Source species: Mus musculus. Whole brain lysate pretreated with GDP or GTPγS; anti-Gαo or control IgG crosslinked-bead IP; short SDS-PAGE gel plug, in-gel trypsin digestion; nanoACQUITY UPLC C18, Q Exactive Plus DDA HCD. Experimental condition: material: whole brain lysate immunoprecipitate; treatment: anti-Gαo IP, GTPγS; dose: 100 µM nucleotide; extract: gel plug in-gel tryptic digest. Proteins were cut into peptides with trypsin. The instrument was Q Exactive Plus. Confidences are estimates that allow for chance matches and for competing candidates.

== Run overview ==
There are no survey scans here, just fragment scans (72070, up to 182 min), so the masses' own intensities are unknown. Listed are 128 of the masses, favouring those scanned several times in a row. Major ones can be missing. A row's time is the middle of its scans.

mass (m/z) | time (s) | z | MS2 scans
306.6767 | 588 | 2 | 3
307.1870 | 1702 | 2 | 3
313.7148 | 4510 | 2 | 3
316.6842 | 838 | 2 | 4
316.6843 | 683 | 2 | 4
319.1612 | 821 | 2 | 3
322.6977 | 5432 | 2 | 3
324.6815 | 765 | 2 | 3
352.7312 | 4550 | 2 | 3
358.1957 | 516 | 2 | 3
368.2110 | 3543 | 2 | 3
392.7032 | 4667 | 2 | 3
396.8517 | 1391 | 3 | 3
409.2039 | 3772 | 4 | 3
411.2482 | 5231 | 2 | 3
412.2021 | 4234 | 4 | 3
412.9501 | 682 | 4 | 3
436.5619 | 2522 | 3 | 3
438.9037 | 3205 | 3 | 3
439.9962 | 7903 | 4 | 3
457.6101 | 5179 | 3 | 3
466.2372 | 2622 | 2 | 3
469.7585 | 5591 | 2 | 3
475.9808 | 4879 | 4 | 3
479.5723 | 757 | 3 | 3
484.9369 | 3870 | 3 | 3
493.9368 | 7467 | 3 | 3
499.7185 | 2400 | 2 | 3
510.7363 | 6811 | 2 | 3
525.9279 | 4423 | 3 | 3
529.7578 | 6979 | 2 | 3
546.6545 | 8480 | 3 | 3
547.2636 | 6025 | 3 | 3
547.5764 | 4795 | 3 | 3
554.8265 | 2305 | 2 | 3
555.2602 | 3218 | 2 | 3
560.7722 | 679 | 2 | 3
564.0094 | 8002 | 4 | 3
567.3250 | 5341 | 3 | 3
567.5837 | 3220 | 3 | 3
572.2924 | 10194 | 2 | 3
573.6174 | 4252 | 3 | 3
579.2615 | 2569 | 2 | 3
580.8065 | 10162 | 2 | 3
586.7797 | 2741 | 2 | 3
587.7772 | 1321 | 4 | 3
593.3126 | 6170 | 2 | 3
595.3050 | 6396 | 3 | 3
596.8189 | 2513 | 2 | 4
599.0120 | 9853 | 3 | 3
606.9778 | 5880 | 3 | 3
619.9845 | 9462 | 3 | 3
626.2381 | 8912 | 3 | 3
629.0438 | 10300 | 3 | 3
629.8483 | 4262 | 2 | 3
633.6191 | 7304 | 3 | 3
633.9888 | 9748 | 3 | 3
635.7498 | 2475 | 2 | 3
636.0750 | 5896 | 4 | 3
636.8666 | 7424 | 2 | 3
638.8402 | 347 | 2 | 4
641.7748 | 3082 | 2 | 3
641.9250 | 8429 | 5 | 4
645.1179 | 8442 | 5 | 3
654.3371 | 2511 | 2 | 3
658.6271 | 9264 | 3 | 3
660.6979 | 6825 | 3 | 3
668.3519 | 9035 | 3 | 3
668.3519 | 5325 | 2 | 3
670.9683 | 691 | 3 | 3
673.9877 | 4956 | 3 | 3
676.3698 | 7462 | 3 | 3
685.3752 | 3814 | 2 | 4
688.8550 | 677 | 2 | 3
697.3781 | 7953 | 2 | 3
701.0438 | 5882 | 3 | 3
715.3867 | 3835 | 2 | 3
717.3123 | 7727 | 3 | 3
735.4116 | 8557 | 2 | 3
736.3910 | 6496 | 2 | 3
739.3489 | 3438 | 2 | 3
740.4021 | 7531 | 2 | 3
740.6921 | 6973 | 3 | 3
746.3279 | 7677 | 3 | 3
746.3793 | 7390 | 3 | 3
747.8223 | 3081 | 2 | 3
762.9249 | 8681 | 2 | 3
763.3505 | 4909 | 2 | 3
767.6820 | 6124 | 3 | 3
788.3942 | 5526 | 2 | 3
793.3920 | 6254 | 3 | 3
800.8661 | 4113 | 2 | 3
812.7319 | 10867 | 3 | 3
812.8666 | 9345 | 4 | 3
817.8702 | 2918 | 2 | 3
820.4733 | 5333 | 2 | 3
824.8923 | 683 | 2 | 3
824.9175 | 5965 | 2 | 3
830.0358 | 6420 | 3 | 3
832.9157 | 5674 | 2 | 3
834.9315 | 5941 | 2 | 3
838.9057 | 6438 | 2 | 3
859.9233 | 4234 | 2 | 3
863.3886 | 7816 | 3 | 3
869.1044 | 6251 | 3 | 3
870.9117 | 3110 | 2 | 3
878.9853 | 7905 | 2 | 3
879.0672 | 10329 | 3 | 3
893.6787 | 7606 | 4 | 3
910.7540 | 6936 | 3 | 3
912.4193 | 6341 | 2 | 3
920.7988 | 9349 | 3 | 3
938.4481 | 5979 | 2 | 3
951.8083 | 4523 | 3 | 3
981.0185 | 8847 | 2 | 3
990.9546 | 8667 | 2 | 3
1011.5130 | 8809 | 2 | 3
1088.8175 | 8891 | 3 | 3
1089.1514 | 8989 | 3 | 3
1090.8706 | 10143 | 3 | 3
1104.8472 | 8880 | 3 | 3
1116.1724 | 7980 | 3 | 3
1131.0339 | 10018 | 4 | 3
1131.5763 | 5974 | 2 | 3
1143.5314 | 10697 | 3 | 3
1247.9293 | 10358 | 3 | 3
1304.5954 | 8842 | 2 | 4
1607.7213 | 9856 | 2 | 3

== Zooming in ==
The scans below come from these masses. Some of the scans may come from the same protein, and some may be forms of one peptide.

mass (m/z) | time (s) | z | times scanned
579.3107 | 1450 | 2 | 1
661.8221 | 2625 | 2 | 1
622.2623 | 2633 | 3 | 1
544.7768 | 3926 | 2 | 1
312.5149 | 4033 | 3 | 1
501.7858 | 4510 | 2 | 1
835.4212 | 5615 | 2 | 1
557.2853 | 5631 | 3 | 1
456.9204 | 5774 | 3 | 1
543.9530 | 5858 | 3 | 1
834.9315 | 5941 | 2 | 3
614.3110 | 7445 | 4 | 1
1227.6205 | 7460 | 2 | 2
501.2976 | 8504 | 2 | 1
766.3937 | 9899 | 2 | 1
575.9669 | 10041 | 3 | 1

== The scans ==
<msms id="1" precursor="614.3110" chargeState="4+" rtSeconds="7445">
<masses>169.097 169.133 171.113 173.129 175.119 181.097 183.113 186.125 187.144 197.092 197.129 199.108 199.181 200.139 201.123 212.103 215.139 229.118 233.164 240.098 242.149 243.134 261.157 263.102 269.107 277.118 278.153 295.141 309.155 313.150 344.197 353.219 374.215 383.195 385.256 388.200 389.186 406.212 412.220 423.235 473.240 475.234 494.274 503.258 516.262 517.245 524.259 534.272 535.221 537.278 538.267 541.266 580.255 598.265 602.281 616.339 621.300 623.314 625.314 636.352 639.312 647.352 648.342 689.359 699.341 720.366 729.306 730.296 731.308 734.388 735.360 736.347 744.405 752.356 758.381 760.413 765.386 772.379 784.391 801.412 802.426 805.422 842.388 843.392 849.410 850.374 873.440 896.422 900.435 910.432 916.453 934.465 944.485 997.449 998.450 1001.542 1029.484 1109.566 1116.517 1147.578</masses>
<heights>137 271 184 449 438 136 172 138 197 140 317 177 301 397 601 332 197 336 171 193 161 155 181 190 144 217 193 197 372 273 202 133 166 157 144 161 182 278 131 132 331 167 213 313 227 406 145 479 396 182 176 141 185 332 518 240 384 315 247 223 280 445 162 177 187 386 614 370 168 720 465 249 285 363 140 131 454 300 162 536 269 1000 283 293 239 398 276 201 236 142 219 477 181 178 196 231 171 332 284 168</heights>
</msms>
Potential peptides:
- AKPVFEEPPNPTNVEASLQQMK	firm
Source protein: Tropomodulin-2 (Tmod2, Q9JKK7)
Peak identities:
278.15,y2
406.21,y3
534.27,y4
647.35,y5
734.39,y6
805.42,y7
934.47,y8
1147.58,y10
200.14,b2
801.41,b7
1109.57,b10
388.20,y3-H2O
389.19,y3-NH3
516.26,y4-H2O
517.25,y4-NH3
916.45,y8-H2O
183.11,b2-NH3
784.39,b7-NH3
295.14,int(NPT-H2O)
309.16,int(PPN)
313.15,int(NPT)
344.20,int(PVF)
412.22,int(PTNV)
473.24,int(PVFE)
602.28,int(PVFEE)
621.30,int(PPNPTN)
623.31,int(PNPTNV)
Apparently also in the isolation window: HSQALVEMAEQLEQAR, 3+, precursor 613.97. Ions: y1 175.12, y3 374.22, y4 503.26, b5 537.28, y5 616.34, b7 765.39, y7 873.44, y8 944.49

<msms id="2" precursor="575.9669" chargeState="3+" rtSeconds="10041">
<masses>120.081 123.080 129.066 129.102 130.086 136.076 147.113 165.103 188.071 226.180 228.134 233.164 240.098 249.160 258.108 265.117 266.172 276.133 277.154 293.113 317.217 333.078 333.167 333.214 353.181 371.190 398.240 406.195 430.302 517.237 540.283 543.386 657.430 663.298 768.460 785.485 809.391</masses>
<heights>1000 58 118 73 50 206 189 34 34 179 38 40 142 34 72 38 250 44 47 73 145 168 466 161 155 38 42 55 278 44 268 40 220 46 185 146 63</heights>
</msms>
Potential peptides:
- EQLYEMFQNILGIK	firm
Source protein: Calcium-dependent secretion activator 1 (Cadps, Q80TJ1)
Peak identities:
147.11,y1
317.22,y3
430.30,y4
543.39,y5
657.43,y6
785.49,y7
258.11,b2
371.19,b3
663.30,b5
129.10,y1-H2O
130.09,y1-NH3
768.46,y7-NH3
240.10,b2-H2O
353.18,b3-H2O
228.13,int(NI)
249.16,int(LY-CO)
265.12,int(YE-CO)
276.13,int(FQ)
277.15,int(LY)
293.11,int(YE)
398.24,int(NILG)
406.20,int(LYE)
120.08,immonium F
136.08,immonium Y

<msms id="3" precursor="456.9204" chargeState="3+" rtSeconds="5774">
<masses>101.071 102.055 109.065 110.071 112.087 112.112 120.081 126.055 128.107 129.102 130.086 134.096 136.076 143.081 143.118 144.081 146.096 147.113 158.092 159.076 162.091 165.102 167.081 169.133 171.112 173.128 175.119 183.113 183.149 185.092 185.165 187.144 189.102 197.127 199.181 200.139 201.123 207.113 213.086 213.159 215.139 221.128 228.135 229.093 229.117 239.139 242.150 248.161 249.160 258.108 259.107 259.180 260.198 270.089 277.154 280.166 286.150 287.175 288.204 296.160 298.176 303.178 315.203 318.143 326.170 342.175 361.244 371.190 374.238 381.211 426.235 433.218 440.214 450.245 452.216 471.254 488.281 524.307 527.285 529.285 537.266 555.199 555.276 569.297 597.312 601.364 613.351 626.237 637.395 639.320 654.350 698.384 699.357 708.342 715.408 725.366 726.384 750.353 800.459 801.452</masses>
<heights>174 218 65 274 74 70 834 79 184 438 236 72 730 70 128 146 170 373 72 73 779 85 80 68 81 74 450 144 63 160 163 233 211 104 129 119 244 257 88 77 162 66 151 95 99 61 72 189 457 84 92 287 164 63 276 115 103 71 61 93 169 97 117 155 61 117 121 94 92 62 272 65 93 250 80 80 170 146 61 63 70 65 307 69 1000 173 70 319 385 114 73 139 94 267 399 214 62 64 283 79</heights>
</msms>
Potential peptides:
- PSLQEVNLNNIK	firm
Source protein: Tropomodulin-2 (Tmod2, Q9JKK7)
Peak identities:
147.11,y1
260.20,y2
374.24,y3
488.28,y4
601.36,y5
715.41,y6
185.09,b2
298.18,b3
426.24,b4
555.28,b5
654.35,b6
129.10,y1-H2O
130.09,y1-NH3
471.25,y4-NH3
698.38,y6-NH3
527.29,y9-H2O++
167.08,b2-H2O
280.17,b3-H2O
537.27,b5-H2O
101.07,immonium Q
102.06,immonium E

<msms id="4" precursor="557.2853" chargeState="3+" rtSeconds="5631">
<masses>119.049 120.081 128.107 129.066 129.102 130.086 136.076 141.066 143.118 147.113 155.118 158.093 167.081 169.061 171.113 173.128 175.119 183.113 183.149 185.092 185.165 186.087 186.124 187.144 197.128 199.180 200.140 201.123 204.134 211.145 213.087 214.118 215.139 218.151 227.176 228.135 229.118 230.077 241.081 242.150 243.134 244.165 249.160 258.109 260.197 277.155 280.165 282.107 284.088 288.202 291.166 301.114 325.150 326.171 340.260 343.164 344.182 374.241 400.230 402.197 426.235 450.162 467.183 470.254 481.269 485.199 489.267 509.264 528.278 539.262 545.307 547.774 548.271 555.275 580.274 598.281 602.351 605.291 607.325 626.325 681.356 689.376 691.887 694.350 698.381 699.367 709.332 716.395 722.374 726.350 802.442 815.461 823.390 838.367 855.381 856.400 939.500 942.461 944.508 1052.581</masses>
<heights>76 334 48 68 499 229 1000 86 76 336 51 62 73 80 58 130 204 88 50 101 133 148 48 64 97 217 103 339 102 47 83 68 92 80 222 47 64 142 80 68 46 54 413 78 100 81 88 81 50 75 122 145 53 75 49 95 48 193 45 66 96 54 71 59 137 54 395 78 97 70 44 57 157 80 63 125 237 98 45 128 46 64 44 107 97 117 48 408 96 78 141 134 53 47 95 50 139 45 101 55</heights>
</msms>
Compared with scan 3, the neutral mass is about 301.09 Da heavier. Shared peaks include that scan's y1, y2 and y3.
Potential peptides:
- ANDPSLQEVNLN(deam)NIK	good
Source protein: Tropomodulin-2 (Tmod2, Q9JKK7)
Peak identities:
147.11,y1
260.20,y2
374.24,y3
489.27,y4
602.35,y5
716.40,y6
815.46,y7
944.51,y8
186.09,b2
301.11,b3
485.20,b5
598.28,b6
855.38,b8
129.10,y1-H2O
130.09,y1-NH3
699.37,y6-NH3
169.06,b2-NH3
284.09,b3-NH3
467.18,b5-H2O
580.27,b6-H2O
158.09,a2
325.15,int(EVN-H2O)
343.16,int(EVN)
426.24,int(PSLQ)
555.28,int(PSLQE)

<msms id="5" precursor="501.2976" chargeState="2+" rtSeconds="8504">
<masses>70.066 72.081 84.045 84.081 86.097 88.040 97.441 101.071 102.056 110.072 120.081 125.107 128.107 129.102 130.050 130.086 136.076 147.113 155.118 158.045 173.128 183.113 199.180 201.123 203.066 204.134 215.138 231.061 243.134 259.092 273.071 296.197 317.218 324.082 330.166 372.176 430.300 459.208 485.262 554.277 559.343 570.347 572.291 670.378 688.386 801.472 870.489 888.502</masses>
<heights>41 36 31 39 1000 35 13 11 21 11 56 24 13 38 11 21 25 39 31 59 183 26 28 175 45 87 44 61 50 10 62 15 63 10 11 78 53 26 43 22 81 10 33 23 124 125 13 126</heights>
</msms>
Potential peptides:
- LSLEELLGK	firm
Source protein: Inactive dipeptidyl peptidase 10 (Dpp10, Q6NXK7)
Peak identities:
147.11,y1
204.13,y2
317.22,y3
430.30,y4
559.34,y5
688.39,y6
801.47,y7
888.50,y8
201.12,b2
572.29,b5
129.10,y1-H2O
130.09,y1-NH3
670.38,y6-H2O
870.49,y8-H2O
183.11,b2-H2O
296.20,b3-H2O
554.28,b5-H2O
173.13,a2
215.14,int(LE-CO)
243.13,int(LE)
259.09,int(EE)
330.17,int(SLE)
372.18,int(LEE)
459.21,int(SLEE)
485.26,int(LEEL)
84.05,immonium E-H2O
84.08,immonium K-NH3
86.10,immonium L/I
102.06,immonium E

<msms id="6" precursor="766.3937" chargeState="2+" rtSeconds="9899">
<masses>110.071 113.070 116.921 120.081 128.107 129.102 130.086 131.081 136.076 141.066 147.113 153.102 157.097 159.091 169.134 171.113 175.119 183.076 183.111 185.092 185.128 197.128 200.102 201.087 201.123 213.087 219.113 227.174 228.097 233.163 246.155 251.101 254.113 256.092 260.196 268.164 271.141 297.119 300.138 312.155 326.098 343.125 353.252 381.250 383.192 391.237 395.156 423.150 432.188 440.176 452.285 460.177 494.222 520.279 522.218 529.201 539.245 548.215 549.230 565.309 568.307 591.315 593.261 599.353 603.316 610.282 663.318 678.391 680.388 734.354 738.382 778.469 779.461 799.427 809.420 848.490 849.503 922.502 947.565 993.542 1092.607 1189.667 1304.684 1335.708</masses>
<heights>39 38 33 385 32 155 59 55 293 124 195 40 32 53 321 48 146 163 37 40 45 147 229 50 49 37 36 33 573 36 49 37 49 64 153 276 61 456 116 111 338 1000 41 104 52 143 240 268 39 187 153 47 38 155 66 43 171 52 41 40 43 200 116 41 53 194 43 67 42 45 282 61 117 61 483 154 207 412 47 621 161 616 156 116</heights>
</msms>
Potential peptides:
- (+26)-SNDPVALAFAEMLK	fair
Source protein: Tropomodulin-2 (Tmod2, Q9JKK7), if the peptide is right
Peak identities:
147.11,y1
260.20,y2
391.24,y3
520.28,y4
591.32,y5
738.38,y6
809.42,y7
922.50,y8
993.54,y9
1092.61,y10
1189.67,y11
1304.68,y12
228.10,b2
343.13,b3
440.18,b4
539.25,b5
610.28,b6
129.10,y1-H2O
130.09,y1-NH3
326.10,b3-NH3
423.15,b4-NH3
522.22,b5-NH3
593.26,b6-NH3
200.10,a2
169.13,int(PV-CO)
171.11,int(VA)
183.08,int(AE-H2O)
185.09,int(DP-CO)
185.13,int(AL)
197.13,int(PV)
201.09,int(AE)
213.09,int(DP)
219.11,int(AF)
268.16,int(PVA)
312.16,int(DPV)
381.25,int(PVAL)
383.19,int(DPVA)
452.29,int(PVALA)
599.35,int(PVALAF)
120.08,immonium F

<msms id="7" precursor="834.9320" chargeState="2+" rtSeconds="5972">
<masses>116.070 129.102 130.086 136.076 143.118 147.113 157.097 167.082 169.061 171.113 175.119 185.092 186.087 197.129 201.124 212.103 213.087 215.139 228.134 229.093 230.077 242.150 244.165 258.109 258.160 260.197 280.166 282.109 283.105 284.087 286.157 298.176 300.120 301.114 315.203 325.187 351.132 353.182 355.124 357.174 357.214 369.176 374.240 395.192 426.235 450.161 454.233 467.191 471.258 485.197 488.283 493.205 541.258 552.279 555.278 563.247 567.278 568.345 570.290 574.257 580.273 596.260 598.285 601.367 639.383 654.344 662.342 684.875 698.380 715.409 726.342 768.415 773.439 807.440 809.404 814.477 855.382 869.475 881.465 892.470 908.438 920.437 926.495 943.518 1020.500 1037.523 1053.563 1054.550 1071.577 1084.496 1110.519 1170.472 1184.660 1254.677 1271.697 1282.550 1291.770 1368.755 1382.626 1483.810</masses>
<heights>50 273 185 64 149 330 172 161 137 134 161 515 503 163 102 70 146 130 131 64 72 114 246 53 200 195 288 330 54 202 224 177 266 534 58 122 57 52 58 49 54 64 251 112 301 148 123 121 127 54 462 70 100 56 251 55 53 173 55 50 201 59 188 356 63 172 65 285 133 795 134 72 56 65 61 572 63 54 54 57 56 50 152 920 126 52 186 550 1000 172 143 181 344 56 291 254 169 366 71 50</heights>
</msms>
Against scan 4, this peptide measures about 0.98 Da lighter. Recurring here: that scan's b2, b3, b5, b6, b8, y1, y2 and y3. Shifted by that mass: scan 4's y4 to 488.28, y5 to 601.37, y6 to 715.41, y7 to 814.48, y8 to 943.52.
Potential peptides:
- ANDPSLQEVNLNNIK	firm
Source protein: Tropomodulin-2 (Tmod2, Q9JKK7)
Peak identities:
147.11,y1
260.20,y2
374.24,y3
488.28,y4
601.37,y5
715.41,y6
814.48,y7
943.52,y8
1071.58,y9
1184.66,y10
1271.70,y11
1368.76,y12
684.88,y12++
186.09,b2
301.11,b3
485.20,b5
598.29,b6
726.34,b7
855.38,b8
129.10,y1-H2O
130.09,y1-NH3
357.21,y3-NH3
471.26,y4-NH3
698.38,y6-NH3
926.50,y8-NH3
1053.56,y9-H2O
1054.55,y9-NH3
1254.68,y11-NH3
169.06,b2-NH3
283.11,b3-H2O
284.09,b3-NH3
467.19,b5-H2O
580.27,b6-H2O
570.29,a6
157.10,int(PS-CO)
167.08,int(PS-H2O)
185.09,int(PS)
201.12,int(SL)
213.09,int(DP)
228.13,int(NL)
229.09,int(NN)
230.08,int(ND)
242.15,int(LQ)
258.11,int(QE)
280.17,int(PSL-H2O)
282.11,int(DPS-H2O)
298.18,int(PSL)
300.12,int(DPS)
357.17,int(QEV)
426.24,int(PSLQ)
555.28,int(PSLQE)
654.34,int(PSLQEV)

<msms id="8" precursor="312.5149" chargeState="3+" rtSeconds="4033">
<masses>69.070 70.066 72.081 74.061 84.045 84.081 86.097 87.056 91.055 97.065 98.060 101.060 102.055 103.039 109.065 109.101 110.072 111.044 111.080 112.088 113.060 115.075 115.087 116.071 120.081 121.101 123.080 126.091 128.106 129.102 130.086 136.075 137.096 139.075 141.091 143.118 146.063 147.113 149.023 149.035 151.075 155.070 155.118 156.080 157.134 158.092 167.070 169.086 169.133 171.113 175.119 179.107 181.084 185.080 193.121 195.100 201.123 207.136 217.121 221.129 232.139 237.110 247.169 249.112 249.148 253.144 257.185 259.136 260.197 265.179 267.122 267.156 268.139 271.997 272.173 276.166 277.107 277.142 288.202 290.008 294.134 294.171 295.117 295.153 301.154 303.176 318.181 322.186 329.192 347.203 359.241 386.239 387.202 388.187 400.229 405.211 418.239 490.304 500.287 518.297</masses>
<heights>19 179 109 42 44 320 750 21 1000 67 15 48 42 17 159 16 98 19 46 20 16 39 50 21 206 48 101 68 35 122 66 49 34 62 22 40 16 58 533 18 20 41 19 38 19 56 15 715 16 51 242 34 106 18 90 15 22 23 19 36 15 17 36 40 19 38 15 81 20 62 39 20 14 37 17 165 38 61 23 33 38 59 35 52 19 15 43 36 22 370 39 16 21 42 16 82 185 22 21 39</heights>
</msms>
Potential peptides:
- (ac)-KFSLAATR	tentative
Source protein: Tropomodulin-2 (Tmod2, Q9JKK7), if the peptide is right
Peak identities:
175.12,y1
276.17,y2
347.20,y3
418.24,y4
171.11,b1
318.18,b2
405.21,b3
518.30,b4
158.09,y1-NH3
329.19,y3-H2O
400.23,y4-H2O
301.15,b2-NH3
387.20,b3-H2O
388.19,b3-NH3
500.29,b4-H2O
143.12,a1
490.30,a4
74.06,immonium T
84.08,immonium K-NH3
86.10,immonium L/I
112.09,immonium R-NH3
120.08,immonium F

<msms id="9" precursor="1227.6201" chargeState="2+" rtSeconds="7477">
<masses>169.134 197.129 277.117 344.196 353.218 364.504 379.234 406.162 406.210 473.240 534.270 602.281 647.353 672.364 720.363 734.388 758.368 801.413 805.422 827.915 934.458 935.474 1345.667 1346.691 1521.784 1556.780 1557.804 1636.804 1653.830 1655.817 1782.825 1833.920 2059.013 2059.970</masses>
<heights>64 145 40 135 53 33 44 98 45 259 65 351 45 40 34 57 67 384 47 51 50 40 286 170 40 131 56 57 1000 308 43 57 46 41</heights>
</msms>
Same neutral mass as scan 1, in a different charge state. The peaks in common include scan 1's b7, y3, y4, y5, y6, y7 and y8.
Potential peptides:
- AKPVFEEPPNPTNVEASLQQMK	firm
Source protein: Tropomodulin-2 (Tmod2, Q9JKK7)
Peak identities:
406.21,y3
534.27,y4
647.35,y5
734.39,y6
805.42,y7
934.46,y8
1345.67,y12
1556.78,y14
1653.83,y15
2059.01,y18
672.36,b6
801.41,b7
1636.80,y15-NH3
379.23,b4-NH3
169.13,int(PV-CO)
197.13,int(PV)
277.12,int(FE)
344.20,int(PVF)
406.16,int(FEE)
473.24,int(PVFE)
602.28,int(PVFEE)

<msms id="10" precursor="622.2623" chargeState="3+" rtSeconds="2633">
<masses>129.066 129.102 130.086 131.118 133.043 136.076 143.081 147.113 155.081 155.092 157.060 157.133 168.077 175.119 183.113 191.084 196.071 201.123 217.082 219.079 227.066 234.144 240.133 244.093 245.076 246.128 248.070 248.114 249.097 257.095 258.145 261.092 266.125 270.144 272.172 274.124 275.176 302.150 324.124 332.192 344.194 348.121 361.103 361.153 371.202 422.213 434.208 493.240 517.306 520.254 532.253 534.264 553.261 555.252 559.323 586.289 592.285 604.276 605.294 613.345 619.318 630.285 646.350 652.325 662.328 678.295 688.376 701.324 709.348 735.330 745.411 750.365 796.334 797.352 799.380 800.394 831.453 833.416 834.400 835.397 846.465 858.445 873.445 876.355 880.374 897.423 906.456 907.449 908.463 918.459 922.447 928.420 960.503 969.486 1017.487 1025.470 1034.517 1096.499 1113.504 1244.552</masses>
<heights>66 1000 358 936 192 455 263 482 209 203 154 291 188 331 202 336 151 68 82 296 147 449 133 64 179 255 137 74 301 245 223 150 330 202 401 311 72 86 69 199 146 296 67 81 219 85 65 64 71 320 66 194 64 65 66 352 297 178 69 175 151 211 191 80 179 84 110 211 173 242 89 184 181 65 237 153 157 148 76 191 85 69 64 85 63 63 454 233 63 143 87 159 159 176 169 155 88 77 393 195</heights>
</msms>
Potential peptides:
- LC(cam)SMEMGQEHQYHSK	firm
Source protein: Calcium-dependent secretion activator 1 (Cadps, Q80TJ1)
Peak identities:
147.11,y1
234.14,y2
371.20,y3
534.26,y4
662.33,y5
799.38,y6
928.42,y7
1113.50,y9
1244.55,y10
796.33,y13++
876.36,y14++
274.12,b2
361.15,b3
129.10,y1-H2O
130.09,y1-NH3
678.30,y11-H2O++
246.13,a2
348.12,int(SME)
133.04,immonium C(cam)
136.08,immonium Y

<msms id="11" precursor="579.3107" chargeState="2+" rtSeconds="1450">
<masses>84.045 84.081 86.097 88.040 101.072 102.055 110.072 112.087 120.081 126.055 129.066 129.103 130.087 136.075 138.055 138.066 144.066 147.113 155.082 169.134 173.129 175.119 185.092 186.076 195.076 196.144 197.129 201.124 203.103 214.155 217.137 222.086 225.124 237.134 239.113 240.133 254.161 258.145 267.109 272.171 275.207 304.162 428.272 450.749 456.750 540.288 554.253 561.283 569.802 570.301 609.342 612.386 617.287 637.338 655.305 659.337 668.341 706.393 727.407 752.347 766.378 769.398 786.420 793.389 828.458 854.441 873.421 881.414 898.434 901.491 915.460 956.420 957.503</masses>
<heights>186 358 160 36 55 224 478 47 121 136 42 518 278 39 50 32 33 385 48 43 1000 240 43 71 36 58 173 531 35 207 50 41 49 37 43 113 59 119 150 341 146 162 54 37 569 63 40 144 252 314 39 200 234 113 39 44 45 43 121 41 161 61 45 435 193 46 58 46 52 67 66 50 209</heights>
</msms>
Potential peptides:
- SLETN(deam)THVKK	firm
Source protein: Tropomodulin-2 (Tmod2, Q9JKK7)
Peak identities:
147.11,y1
275.21,y2
612.39,y5
727.41,y6
828.46,y7
957.50,y8
201.12,b2
129.10,y1-H2O
130.09,y1-NH3
173.13,a2
570.30,p-H2O++
84.05,immonium E-H2O
84.08,immonium K-NH3
86.10,immonium L/I
102.06,immonium E
110.07,immonium H

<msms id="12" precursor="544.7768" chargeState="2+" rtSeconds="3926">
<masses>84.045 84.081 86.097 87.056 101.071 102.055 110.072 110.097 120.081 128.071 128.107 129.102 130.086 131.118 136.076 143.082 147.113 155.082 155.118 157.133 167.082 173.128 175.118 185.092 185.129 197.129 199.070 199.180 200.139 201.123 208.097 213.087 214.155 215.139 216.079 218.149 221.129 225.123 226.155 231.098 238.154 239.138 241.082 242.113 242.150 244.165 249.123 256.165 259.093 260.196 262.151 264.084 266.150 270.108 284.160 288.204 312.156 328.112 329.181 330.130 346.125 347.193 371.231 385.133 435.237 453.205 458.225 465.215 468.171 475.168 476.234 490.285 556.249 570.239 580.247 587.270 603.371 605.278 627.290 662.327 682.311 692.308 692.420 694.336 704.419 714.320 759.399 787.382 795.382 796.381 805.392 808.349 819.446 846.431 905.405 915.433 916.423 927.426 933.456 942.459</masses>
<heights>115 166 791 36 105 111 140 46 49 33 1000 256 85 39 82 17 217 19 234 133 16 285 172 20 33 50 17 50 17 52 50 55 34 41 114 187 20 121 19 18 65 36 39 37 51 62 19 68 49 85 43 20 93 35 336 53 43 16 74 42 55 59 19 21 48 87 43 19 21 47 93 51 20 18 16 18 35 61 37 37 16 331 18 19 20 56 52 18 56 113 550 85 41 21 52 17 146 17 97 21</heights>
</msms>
Potential peptides:
- (+26)-ENDTLTEIK	fair
Source protein: Tropomodulin-2 (Tmod2, Q9JKK7), if the peptide is right
Peak identities:
147.11,y1
260.20,y2
490.29,y4
603.37,y5
704.42,y6
819.45,y7
270.11,b2
385.13,b3
129.10,y1-H2O
130.09,y1-NH3
371.23,y3-H2O
468.17,b4-H2O
682.31,b6-H2O
128.07,a1
242.11,a2
84.05,immonium E-H2O
84.08,immonium K-NH3
86.10,immonium L/I
87.06,immonium N
102.06,immonium E

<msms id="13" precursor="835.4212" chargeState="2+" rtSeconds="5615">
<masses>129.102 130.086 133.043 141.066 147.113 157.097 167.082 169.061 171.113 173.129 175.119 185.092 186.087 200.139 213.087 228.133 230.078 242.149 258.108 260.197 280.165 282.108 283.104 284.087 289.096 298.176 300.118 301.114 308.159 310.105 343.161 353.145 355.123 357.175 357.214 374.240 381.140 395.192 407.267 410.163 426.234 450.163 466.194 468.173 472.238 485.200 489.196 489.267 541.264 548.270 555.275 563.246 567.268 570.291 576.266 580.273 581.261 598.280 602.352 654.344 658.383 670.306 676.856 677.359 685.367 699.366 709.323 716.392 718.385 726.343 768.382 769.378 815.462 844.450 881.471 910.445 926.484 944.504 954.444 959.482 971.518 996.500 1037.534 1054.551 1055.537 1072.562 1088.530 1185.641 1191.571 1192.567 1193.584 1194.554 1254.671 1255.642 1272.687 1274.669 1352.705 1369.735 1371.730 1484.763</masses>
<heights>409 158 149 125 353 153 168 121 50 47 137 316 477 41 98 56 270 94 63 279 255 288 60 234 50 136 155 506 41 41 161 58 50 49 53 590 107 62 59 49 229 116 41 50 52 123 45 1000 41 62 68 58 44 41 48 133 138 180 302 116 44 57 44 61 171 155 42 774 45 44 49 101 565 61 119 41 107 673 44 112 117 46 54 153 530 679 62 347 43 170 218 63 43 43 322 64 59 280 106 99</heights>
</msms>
The same neutral mass as scan 4, at another charge and at about the same time. Recurring here: that scan's y1, y2, y3, y4, y5, y6, y7 and y8.
Potential peptides:
- ANDPSLQEVNLN(deam)NIK	firm
Source protein: Tropomodulin-2 (Tmod2, Q9JKK7)
Peak identities:
147.11,y1
260.20,y2
374.24,y3
489.27,y4
602.35,y5
716.39,y6
815.46,y7
944.50,y8
1072.56,y9
1185.64,y10
1272.69,y11
1369.74,y12
685.37,y12++
1484.76,y13
186.09,b2
301.11,b3
485.20,b5
598.28,b6
726.34,b7
954.44,b9
129.10,y1-H2O
130.09,y1-NH3
357.21,y3-NH3
472.24,y4-NH3
699.37,y6-NH3
926.48,y8-H2O
1054.55,y9-H2O
1055.54,y9-NH3
1254.67,y11-H2O
1255.64,y11-NH3
1352.71,y12-NH3
676.86,y12-NH3++
169.06,b2-NH3
283.10,b3-H2O
284.09,b3-NH3
381.14,b4-NH3
468.17,b5-NH3
580.27,b6-H2O
581.26,b6-NH3
709.32,b7-NH3
570.29,a6
157.10,int(PS-CO)
167.08,int(PS-H2O)
185.09,int(PS)
200.14,int(NL-CO)
213.09,int(DP)
228.13,int(NL)
230.08,int(ND)
242.15,int(LQ)
258.11,int(QE)
280.17,int(PSL-H2O)
282.11,int(DPS-H2O)
298.18,int(PSL)
300.12,int(DPS)
343.16,int(EVN)
357.18,int(QEV)
426.23,int(PSLQ)
555.28,int(PSLQE)
654.34,int(PSLQEV)
677.36,y12-NH3++ isotope

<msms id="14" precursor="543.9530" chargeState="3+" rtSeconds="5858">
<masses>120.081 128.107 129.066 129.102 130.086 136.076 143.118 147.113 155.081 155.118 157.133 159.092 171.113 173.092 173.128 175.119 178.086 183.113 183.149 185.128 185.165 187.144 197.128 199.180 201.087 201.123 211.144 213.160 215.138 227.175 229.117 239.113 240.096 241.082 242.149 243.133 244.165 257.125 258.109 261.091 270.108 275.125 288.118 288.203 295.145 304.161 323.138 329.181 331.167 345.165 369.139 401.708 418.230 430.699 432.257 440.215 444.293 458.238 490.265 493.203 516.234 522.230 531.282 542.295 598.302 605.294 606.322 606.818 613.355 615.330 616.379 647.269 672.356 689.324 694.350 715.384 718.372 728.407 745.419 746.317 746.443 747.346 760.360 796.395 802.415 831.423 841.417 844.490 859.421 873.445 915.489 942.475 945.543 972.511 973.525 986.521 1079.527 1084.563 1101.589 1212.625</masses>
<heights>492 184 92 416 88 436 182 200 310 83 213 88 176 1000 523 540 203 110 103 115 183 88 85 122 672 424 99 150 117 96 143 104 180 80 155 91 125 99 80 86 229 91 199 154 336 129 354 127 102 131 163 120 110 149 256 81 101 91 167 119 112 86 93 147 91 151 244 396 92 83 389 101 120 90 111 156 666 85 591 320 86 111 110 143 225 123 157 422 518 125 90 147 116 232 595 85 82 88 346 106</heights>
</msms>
Potential peptides:
- AESLQQEVEALKER	firm
Source protein: Dynactin subunit 1 (Dctn1, O08788)
Peak identities:
175.12,y1
304.16,y2
432.26,y3
616.38,y5
745.42,y6
844.49,y7
973.53,y8
1101.59,y9
615.33,y10++
715.38,y12++
201.09,b2
288.12,b3
1084.56,y9-NH3
542.30,y9-H2O++
1212.63,y10-NH3
606.32,y10-H2O++
606.82,y10-NH3++
270.11,b3-H2O
173.09,a2
329.18,int(SLQ)

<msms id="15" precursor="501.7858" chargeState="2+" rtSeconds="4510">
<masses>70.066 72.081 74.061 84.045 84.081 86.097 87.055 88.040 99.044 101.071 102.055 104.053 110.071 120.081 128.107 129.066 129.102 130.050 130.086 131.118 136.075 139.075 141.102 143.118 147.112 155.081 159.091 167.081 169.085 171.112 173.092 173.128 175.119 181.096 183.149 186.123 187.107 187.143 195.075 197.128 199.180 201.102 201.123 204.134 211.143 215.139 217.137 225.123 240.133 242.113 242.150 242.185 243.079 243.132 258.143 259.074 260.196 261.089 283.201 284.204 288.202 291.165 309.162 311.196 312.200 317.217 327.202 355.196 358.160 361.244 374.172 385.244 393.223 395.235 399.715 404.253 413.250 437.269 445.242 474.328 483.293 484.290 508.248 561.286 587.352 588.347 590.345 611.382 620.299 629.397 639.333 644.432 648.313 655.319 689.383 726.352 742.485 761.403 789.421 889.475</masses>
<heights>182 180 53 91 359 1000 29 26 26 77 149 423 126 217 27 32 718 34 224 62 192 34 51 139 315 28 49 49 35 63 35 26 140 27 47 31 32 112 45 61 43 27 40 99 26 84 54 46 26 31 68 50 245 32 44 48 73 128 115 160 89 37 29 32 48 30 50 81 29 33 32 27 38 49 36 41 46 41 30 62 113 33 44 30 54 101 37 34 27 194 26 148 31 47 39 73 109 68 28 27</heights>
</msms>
Potential peptides:
- (ac)-SMLKPSGLK	firm
Source protein: CAP-GLY domain containing linker protein 1 (Clip1, D3Z2Z1)
Peak identities:
147.11,y1
260.20,y2
317.22,y3
404.25,y4
629.40,y6
742.49,y7
437.27,y8++
130.05,b1
261.09,b2
374.17,b3
129.10,y1-H2O
130.09,y1-NH3
242.19,y2-H2O
483.29,y5-H2O
242.15,y5-H2O++
611.38,y6-H2O
243.08,b2-H2O
726.35,b7-NH3
102.06,a1
240.13,int(SGL-H2O)
242.11,int(PSG)
258.14,int(SGL)
355.20,int(PSGL)
70.07,immonium P
84.08,immonium K-NH3
86.10,immonium L/I
104.05,immonium M

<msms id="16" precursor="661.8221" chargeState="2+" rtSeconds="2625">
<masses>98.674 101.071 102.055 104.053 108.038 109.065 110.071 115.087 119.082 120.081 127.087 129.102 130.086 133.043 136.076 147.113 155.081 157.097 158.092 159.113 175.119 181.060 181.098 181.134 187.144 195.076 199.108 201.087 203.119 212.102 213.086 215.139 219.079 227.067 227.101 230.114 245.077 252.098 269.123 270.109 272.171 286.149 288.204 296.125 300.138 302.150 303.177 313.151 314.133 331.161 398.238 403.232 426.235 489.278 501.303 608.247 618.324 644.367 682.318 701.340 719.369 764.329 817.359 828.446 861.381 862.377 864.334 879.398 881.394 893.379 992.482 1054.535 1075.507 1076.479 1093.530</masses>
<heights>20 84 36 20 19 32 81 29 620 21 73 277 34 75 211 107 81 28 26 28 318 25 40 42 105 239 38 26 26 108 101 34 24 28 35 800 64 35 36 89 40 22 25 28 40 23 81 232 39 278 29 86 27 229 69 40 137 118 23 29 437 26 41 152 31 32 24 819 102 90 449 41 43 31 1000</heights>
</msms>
Potential peptides:
- TQTLC(cam)TESVQR	firm
Source protein: A-kinase anchor protein SPHKAP (Sphkap, Q6NSW3)
Peak identities:
175.12,y1
303.18,y2
489.28,y4
618.32,y5
719.37,y6
879.40,y7
992.48,y8
1093.53,y9
230.11,b2
331.16,b3
158.09,y1-NH3
286.15,y2-NH3
861.38,y7-H2O
862.38,y7-NH3
212.10,b2-H2O
213.09,b2-NH3
313.15,b3-H2O
314.13,b3-NH3
426.24,b4-H2O
187.14,int(TL-CO)
215.14,int(TL)
101.07,immonium Q
102.06,immonium E
133.04,immonium C(cam)

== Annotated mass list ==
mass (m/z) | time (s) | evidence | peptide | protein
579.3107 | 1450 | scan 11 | SLETN(deam)THVKK | Tmod2
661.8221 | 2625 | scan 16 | TQTLC(cam)TESVQR | Sphkap
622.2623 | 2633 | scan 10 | LC(cam)SMEMGQEHQYHSK | Cadps
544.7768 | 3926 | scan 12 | (+26)-ENDTLTEIK (uncertain) | Tmod2, if the peptide is right
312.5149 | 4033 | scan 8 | (ac)-KFSLAATR (uncertain) | Tmod2, if the peptide is right
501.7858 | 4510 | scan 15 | (ac)-SMLKPSGLK | Clip1
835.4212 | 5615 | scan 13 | ANDPSLQEVNLN(deam)NIK | Tmod2
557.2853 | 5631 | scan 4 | ANDPSLQEVNLN(deam)NIK | Tmod2
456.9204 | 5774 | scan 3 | PSLQEVNLNNIK | Tmod2
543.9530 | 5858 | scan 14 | AESLQQEVEALKER | Dctn1
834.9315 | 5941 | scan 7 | ANDPSLQEVNLNNIK | Tmod2
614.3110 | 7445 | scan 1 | AKPVFEEPPNPTNVEASLQQMK | Tmod2
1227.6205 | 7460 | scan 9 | AKPVFEEPPNPTNVEASLQQMK | Tmod2
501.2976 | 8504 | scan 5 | LSLEELLGK | Dpp10
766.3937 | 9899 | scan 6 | (+26)-SNDPVALAFAEMLK (uncertain) | Tmod2, if the peptide is right
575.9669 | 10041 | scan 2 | EQLYEMFQNILGIK | Cadps

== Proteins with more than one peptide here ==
- Scans 1, 3, 4, 7, 9, 11 and 13: 4 peptides of Tropomodulin-2 (Tmod2, Q9JKK7). These scans cover residues 172-208 and 221-230 of its 351 residues. Scans 6, 8 and 12 may belong here too.
- Scans 2 and 10: 2 peptides of Calcium-dependent secretion activator 1 (Cadps, Q80TJ1). These scans cover residues 269-282 and 1153-1167 of its 1355 residues.